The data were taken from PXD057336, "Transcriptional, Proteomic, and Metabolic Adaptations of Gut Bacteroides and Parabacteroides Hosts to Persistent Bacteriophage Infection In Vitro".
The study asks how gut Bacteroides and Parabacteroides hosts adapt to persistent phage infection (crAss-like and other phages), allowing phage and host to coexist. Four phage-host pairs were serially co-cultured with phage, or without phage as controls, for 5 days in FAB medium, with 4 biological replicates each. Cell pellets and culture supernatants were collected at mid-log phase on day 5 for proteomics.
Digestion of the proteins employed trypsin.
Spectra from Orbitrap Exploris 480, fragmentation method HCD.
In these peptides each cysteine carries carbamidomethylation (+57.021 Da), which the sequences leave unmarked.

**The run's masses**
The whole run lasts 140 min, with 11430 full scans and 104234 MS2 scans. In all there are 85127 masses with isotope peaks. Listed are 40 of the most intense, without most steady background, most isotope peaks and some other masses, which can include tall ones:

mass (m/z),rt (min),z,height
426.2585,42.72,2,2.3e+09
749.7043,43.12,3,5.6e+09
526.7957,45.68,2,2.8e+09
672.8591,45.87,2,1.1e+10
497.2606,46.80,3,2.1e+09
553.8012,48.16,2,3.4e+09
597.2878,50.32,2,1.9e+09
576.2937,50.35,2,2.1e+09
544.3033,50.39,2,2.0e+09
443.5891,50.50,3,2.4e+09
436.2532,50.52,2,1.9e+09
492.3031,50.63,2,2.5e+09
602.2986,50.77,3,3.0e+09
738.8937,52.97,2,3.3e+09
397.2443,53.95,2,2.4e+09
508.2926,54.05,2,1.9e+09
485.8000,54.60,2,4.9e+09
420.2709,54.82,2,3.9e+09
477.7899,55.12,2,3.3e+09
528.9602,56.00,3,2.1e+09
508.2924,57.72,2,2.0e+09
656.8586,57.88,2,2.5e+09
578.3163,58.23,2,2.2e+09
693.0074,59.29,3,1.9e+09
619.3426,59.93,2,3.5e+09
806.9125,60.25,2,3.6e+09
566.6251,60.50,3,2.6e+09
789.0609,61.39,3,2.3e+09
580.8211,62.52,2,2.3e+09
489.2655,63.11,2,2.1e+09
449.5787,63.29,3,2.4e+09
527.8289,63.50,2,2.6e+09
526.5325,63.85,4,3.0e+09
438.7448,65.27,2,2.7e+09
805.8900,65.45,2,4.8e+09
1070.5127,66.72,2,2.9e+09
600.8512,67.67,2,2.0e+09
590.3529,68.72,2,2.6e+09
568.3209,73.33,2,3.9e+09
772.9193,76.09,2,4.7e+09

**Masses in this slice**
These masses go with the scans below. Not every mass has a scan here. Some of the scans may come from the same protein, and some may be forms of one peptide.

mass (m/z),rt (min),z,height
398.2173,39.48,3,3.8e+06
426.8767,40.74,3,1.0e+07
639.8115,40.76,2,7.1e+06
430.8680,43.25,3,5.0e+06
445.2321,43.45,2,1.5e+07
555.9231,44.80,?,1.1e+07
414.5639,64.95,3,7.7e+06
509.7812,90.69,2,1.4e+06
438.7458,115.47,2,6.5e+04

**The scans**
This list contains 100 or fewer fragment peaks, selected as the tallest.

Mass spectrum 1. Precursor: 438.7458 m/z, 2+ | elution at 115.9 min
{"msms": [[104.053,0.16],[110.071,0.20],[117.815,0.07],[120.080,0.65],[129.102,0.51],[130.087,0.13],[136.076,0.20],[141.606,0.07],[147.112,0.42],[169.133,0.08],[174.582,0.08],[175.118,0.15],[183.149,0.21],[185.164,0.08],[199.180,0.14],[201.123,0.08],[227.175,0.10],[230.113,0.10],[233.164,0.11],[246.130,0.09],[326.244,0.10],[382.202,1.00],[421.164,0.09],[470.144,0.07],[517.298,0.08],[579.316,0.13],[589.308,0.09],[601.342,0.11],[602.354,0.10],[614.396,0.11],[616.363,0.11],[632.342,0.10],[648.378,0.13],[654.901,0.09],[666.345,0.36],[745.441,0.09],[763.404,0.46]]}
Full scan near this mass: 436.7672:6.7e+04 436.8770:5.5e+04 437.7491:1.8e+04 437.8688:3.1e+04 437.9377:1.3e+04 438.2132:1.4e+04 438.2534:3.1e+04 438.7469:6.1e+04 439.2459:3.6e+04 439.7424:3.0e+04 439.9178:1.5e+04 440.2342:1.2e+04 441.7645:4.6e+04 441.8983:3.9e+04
Candidate: unidentified

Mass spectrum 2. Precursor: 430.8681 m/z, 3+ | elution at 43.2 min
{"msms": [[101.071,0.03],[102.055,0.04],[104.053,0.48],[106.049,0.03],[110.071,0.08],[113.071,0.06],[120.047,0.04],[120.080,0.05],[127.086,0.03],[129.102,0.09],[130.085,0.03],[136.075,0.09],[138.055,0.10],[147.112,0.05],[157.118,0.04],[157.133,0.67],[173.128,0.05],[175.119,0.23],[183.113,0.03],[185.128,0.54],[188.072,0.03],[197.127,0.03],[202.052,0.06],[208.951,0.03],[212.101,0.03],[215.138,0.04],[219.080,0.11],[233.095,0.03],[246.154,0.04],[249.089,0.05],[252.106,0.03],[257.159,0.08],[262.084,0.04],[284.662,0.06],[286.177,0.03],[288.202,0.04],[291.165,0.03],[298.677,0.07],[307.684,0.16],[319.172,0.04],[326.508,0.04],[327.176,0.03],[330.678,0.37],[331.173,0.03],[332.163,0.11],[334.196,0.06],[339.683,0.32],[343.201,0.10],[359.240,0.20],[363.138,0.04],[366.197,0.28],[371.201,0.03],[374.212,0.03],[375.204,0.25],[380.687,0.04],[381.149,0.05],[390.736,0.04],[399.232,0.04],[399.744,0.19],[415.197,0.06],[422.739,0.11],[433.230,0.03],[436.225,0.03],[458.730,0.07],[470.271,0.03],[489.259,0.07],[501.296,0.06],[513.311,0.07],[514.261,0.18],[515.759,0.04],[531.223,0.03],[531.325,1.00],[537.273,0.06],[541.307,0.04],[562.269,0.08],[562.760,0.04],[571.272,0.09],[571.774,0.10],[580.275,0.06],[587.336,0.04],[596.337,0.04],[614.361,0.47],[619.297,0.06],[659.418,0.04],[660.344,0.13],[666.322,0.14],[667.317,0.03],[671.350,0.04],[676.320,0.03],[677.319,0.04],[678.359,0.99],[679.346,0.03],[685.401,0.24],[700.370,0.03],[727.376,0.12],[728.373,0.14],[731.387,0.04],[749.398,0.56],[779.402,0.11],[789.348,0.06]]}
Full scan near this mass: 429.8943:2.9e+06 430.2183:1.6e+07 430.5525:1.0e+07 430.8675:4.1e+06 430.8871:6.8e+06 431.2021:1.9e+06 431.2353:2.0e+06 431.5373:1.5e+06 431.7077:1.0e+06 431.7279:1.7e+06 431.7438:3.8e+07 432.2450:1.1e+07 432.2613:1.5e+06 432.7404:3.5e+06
Candidate: MENHIETNFR
How sure: 0.90
Protein: Uncharacterized protein (DWW25_09770, A0A412VYB7, Bacteroides xylanisolvens)
Ions assigned: 175.12 y1, 436.23 y3, 537.27 y4, 666.32 y5, 779.40 y6, 458.73 y7++, 515.76 y8++, 580.28 y9++, 571.27 y9-H2O++, 571.77 y9-NH3++, 233.10 a2, 102.06 imm. E, 104.05 imm. M, 110.07 imm. H, 120.08 imm. F
Likely also present: LAM[+15.9949]TAAIR/2 at m/z 431.74, with 185.13 b2, 288.20 y2, 332.16 b3, 359.24 y3, 531.33 y5, 678.36 y6, 749.40 y7

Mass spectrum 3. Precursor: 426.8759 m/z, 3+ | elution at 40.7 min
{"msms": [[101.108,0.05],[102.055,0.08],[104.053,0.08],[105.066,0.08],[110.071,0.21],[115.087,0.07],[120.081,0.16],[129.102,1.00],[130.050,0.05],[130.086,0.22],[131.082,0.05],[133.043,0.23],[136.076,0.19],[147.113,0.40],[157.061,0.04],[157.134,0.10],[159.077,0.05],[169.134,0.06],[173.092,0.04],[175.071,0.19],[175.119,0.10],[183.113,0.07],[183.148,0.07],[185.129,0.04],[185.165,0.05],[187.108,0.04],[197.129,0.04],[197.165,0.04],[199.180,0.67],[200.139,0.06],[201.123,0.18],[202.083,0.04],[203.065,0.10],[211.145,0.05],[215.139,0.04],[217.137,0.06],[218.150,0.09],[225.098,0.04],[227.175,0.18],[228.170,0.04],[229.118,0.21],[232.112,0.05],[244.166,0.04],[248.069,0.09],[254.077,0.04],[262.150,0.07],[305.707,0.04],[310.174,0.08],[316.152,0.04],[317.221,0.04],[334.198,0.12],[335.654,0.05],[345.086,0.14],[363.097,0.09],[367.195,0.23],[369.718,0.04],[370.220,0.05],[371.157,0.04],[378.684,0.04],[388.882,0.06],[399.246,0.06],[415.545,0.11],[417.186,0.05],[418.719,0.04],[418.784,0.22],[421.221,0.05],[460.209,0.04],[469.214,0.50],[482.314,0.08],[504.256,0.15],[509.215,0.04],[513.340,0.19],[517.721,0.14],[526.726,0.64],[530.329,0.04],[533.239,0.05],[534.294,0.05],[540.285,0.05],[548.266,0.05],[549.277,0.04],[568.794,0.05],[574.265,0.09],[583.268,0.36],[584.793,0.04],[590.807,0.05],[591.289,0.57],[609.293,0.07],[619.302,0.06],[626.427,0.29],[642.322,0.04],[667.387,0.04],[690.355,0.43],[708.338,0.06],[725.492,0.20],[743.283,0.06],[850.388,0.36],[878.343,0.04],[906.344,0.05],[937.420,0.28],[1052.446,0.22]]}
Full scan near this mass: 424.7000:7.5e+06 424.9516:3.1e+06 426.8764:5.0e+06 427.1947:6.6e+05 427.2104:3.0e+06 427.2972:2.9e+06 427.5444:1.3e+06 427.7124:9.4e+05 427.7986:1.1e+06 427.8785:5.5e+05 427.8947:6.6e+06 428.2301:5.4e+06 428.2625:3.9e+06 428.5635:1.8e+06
Candidate: ILDSCVSHGYK
How sure: 0.99
Protein: Uncharacterized protein (DWW25_09770, A0A412VYB7, Bacteroides xylanisolvens)
Ions assigned: 147.11 y1, 310.17 y2, 367.20 y3, 504.26 y4, 591.29 y5, 690.36 y6, 850.39 y7, 937.42 y8, 469.21 y8++, 1052.45 y9, 526.73 y9++, 583.27 y10++, 227.18 b2, 129.10 y1-H2O, 130.09 y1-NH3, 574.27 y5-NH3, 417.19 y7-NH3++, 460.21 y8-H2O++, 517.72 y9-H2O++, 199.18 a2, 175.07 internal DS-CO, 187.11 internal VS, 201.12 internal LD-CO, 203.07 internal DS, 225.10 internal SH, 229.12 internal LD, 248.07 internal SC, 316.15 internal LDS, 345.09 internal DSC-H2O, 363.10 internal DSC, 101.11 imm. K, 110.07 imm. H, 133.04 imm. C(cam), 136.08 imm. Y
Likely also present: KVLPVVAK/2 at m/z 427.30, with 218.15 y2, 228.17 b2, 317.22 y3, 513.34 y5, 626.43 y6, 725.49 y7

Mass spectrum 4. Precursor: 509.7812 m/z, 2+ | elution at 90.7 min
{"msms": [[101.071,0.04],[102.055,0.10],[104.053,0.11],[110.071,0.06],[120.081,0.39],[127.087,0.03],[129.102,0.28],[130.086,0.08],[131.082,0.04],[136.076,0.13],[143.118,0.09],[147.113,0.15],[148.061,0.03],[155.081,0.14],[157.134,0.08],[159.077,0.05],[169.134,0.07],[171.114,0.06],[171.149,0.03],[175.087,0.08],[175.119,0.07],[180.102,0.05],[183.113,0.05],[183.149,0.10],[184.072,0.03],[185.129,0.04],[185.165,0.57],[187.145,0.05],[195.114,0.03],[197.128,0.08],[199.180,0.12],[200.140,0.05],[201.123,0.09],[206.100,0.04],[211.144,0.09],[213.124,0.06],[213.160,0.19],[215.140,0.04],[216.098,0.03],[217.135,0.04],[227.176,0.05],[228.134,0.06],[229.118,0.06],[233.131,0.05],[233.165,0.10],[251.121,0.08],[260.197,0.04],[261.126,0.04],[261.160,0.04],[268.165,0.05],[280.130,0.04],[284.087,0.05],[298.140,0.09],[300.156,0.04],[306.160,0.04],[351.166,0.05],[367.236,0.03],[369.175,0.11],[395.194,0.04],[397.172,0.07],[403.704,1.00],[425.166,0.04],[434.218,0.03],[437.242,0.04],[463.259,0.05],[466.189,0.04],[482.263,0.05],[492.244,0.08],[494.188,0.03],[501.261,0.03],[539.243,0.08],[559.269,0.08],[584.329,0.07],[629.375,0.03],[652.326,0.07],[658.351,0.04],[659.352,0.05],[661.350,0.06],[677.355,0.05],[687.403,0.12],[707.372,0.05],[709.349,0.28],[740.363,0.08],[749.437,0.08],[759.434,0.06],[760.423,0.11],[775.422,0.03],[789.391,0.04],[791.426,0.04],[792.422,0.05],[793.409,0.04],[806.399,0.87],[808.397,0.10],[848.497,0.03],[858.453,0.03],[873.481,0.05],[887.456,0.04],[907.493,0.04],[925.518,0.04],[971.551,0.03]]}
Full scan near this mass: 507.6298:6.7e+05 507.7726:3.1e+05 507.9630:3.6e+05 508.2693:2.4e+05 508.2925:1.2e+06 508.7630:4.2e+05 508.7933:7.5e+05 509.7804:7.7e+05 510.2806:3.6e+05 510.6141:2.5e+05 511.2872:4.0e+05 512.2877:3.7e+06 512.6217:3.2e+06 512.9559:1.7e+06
Candidate: no confident match

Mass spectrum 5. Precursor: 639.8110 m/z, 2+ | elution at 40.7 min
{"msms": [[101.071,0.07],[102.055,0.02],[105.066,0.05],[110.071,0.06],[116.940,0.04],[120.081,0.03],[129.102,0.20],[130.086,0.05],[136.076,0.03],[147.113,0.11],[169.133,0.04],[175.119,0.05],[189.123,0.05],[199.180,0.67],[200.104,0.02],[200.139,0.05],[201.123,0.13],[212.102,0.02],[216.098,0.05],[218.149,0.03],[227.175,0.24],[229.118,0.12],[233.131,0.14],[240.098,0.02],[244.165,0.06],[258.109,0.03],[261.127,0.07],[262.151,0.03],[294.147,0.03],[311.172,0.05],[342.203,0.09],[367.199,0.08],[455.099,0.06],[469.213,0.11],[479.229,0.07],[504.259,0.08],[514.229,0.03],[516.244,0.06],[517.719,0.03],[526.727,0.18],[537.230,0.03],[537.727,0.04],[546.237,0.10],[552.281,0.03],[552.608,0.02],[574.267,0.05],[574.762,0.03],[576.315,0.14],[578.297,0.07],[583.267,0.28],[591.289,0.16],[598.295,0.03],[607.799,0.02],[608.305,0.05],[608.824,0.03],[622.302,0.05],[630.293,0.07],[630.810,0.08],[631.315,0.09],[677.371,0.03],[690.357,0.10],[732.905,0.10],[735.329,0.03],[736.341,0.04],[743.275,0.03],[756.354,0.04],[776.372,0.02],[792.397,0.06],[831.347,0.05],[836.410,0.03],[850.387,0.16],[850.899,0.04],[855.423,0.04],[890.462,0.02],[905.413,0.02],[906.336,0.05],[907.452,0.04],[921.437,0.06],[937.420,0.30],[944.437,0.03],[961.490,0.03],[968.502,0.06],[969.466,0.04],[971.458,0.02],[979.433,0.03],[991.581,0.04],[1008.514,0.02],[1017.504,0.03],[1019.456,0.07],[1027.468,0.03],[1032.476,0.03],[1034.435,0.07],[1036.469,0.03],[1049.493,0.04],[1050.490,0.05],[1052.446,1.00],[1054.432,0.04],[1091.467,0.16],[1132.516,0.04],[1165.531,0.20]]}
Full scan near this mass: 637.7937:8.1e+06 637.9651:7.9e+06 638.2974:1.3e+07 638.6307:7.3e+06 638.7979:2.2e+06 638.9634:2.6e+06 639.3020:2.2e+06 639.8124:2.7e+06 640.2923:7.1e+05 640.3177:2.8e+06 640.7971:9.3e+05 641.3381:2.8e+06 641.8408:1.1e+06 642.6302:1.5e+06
Same neutral mass as scan 3, in a different charge state and at about the same time. Recurring here: that scan's y5, y6, y7, y8, y8++, y9, y9++ and y10++.
Candidate: ILDSCVSHGYK
How sure: 0.99
Protein: Uncharacterized protein (DWW25_09770, A0A412VYB7, Bacteroides xylanisolvens)
Ions assigned: 147.11 y1, 367.20 y3, 504.26 y4, 591.29 y5, 690.36 y6, 850.39 y7, 937.42 y8, 469.21 y8++, 1052.45 y9, 526.73 y9++, 1165.53 y10, 583.27 y10++, 227.18 b2, 342.20 b3, 1132.52 b10, 129.10 y1-H2O, 130.09 y1-NH3, 574.27 y5-NH3, 1034.44 y9-H2O, 517.72 y9-H2O++, 574.76 y10-NH3++, 199.18 a2, 630.81 prec-H2O++, 201.12 internal LD-CO, 229.12 internal LD, 110.07 imm. H, 136.08 imm. Y, 631.32 prec-H2O++ 13C

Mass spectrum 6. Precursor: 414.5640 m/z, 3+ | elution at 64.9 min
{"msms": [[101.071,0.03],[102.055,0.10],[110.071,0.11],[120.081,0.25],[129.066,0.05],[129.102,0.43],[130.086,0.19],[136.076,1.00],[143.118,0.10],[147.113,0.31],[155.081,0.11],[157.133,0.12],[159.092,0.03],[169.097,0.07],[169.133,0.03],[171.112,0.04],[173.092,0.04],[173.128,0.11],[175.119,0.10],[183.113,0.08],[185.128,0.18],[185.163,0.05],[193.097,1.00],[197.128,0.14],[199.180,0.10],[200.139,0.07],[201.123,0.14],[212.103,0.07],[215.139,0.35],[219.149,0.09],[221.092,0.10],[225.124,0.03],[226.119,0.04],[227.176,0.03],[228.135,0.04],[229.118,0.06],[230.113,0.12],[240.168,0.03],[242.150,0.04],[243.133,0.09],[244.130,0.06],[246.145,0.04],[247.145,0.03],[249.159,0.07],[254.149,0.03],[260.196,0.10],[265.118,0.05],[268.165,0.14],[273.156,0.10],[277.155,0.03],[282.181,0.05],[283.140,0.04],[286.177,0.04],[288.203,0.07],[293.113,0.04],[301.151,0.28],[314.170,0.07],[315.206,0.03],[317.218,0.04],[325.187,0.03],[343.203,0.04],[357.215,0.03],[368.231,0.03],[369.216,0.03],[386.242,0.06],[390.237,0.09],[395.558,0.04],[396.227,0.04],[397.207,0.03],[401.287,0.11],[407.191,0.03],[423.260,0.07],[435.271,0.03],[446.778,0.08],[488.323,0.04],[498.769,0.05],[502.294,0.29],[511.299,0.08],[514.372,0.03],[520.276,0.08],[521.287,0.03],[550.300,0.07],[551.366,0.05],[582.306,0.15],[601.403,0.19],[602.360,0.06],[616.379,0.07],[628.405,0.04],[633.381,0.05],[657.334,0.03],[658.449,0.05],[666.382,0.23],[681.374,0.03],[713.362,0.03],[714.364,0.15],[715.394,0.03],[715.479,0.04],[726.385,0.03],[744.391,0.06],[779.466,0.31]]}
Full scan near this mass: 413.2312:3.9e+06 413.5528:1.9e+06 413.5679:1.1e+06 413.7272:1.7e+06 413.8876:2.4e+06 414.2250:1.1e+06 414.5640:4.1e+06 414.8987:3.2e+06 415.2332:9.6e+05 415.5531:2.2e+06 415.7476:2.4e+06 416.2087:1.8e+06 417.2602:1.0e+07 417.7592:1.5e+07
Candidate: GYEIIDKYIK
How sure: 0.99
Protein: Uncharacterized protein (DWW25_09770, A0A412VYB7, Bacteroides xylanisolvens)
Ions assigned: 147.11 y1, 260.20 y2, 423.26 y3, 666.38 y5, 779.47 y6, 390.24 y6++, 446.78 y7++, 511.30 y8++, 395.56 y9+++, 221.09 b2, 129.10 y1-H2O, 130.09 y1-NH3, 502.29 y8-H2O++, 193.10 a2, 357.22 internal IDK, 407.19 internal DKY, 520.28 internal IDKY, 102.06 imm. E, 136.08 imm. Y

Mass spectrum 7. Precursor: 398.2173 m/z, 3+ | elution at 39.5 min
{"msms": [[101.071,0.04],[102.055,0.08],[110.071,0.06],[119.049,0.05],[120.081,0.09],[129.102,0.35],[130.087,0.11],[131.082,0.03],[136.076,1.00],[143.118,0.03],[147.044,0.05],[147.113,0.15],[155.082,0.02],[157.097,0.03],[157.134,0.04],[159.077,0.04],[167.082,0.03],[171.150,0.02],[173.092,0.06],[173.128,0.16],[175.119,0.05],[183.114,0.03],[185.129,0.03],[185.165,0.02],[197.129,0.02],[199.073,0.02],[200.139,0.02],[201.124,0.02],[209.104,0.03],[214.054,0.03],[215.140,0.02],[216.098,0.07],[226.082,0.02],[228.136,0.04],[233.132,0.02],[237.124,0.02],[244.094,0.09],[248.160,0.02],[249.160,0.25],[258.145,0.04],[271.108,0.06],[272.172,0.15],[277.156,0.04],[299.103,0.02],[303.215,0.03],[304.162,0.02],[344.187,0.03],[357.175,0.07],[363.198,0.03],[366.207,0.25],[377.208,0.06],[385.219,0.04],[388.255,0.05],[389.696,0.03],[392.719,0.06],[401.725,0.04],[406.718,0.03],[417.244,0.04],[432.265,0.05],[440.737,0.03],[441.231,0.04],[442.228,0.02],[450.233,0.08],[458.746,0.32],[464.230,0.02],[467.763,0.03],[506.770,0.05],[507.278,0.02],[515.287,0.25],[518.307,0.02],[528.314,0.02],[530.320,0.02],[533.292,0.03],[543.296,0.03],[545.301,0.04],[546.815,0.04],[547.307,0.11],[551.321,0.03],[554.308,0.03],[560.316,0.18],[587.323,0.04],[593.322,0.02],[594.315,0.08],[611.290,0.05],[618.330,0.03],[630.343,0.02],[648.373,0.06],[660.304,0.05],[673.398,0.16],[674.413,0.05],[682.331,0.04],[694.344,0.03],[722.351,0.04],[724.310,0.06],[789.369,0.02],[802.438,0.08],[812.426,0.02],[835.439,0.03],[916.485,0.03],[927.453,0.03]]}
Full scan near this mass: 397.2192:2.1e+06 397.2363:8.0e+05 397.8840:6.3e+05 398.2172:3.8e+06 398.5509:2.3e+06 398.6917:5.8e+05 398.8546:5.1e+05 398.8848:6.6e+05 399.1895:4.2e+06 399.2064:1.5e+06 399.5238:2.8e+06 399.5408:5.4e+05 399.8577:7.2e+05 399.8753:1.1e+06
Candidate: YLNELQERK
How sure: 0.99
Protein: Uncharacterized protein (BILFYP9_03582, A0A6N2WS66, Bacteroides intestinalis)
Ions assigned: 147.11 y1, 303.22 y2, 560.32 y4, 673.40 y5, 802.44 y6, 401.73 y6++, 916.49 y7, 458.75 y7++, 515.29 y8++, 277.16 b2, 129.10 y1-H2O, 130.09 y1-NH3, 543.30 y4-NH3, 392.72 y6-H2O++, 450.23 y7-NH3++, 506.77 y8-NH3++, 249.16 a2, 363.20 a3, 200.14 internal LN-CO, 216.10 internal NE-CO, 226.08 internal NE-H2O, 228.14 internal LN, 244.09 internal NE, 357.18 internal LNE, 101.07 imm. Q, 102.06 imm. E, 136.08 imm. Y

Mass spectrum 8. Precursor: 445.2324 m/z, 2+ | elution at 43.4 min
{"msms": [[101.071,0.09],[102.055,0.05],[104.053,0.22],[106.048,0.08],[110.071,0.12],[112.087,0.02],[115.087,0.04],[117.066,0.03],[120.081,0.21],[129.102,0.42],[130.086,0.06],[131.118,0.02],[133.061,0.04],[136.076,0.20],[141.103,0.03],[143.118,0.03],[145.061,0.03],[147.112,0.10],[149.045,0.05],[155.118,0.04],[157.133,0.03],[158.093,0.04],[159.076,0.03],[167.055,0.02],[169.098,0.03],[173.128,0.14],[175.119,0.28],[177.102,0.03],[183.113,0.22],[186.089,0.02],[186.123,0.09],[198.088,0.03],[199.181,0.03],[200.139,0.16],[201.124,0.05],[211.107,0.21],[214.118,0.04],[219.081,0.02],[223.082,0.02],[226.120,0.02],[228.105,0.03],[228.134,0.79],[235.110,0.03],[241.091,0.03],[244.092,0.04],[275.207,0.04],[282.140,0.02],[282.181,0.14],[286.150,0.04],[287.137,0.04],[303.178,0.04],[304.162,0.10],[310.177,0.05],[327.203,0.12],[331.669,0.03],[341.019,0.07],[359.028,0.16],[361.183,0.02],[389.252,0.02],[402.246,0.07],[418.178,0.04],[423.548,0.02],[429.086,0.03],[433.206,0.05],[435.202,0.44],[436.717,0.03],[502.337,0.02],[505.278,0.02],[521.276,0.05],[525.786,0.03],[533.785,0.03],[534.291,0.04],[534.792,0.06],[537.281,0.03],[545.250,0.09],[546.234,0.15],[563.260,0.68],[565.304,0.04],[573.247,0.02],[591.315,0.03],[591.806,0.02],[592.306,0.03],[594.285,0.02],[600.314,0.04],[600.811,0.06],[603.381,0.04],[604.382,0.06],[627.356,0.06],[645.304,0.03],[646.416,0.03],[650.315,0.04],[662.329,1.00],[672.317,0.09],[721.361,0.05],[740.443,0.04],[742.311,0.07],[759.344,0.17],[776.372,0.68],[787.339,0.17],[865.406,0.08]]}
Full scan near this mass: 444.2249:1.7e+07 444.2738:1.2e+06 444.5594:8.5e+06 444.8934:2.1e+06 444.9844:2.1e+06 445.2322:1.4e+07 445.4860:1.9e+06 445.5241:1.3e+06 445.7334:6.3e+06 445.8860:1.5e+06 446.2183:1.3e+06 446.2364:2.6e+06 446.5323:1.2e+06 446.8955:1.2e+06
Candidate: LNVQMER
How sure: 0.99
Protein: Uncharacterized protein (BILFYP9_03582, A0A6N2WS66, Bacteroides intestinalis)
Ions assigned: 175.12 y1, 304.16 y2, 435.20 y3, 563.26 y4, 662.33 y5, 331.67 y5++, 776.37 y6, 228.13 b2, 327.20 b3, 158.09 y1-NH3, 286.15 y2-H2O, 287.14 y2-NH3, 418.18 y3-NH3, 545.25 y4-H2O, 546.23 y4-NH3, 645.30 y5-NH3, 759.34 y6-NH3, 211.11 b2-NH3, 310.18 b3-NH3, 200.14 a2, 436.72 prec-NH3++, 186.12 internal NV-CO, 214.12 internal NV, 101.07 imm. Q, 102.06 imm. E, 104.05 imm. M, 112.09 imm. R-NH3
Likely also present: MDQNTHTLTLR/3 at m/z 443.89, with 389.25 y3, 502.34 y4, 603.38 y5, 740.44 y6

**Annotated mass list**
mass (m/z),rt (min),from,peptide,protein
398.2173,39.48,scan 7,YLNELQERK,Uncharacterized protein (A0A6N2WS66)
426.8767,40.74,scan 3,ILDSCVSHGYK,Uncharacterized protein (A0A412VYB7)
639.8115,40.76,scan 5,ILDSCVSHGYK,Uncharacterized protein (A0A412VYB7)
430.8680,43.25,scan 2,MENHIETNFR,Uncharacterized protein (A0A412VYB7)
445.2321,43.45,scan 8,LNVQMER,Uncharacterized protein (A0A6N2WS66)
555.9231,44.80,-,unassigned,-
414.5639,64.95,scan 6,GYEIIDKYIK,Uncharacterized protein (A0A412VYB7)
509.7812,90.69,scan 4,unassigned,-
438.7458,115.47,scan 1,unassigned,-

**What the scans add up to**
- Scans 2, 3, 5 and 6: 3 peptides of Uncharacterized protein (DWW25_09770, A0A412VYB7, Bacteroides xylanisolvens). These scans cover residues 1-10, 15-25 and 288-297 of its 302 residues.
- Scans 7 and 8: 2 peptides of Uncharacterized protein (BILFYP9_03582, A0A6N2WS66, Bacteroides intestinalis). These scans cover residues 344-352 and 358-364 of its 369 residues.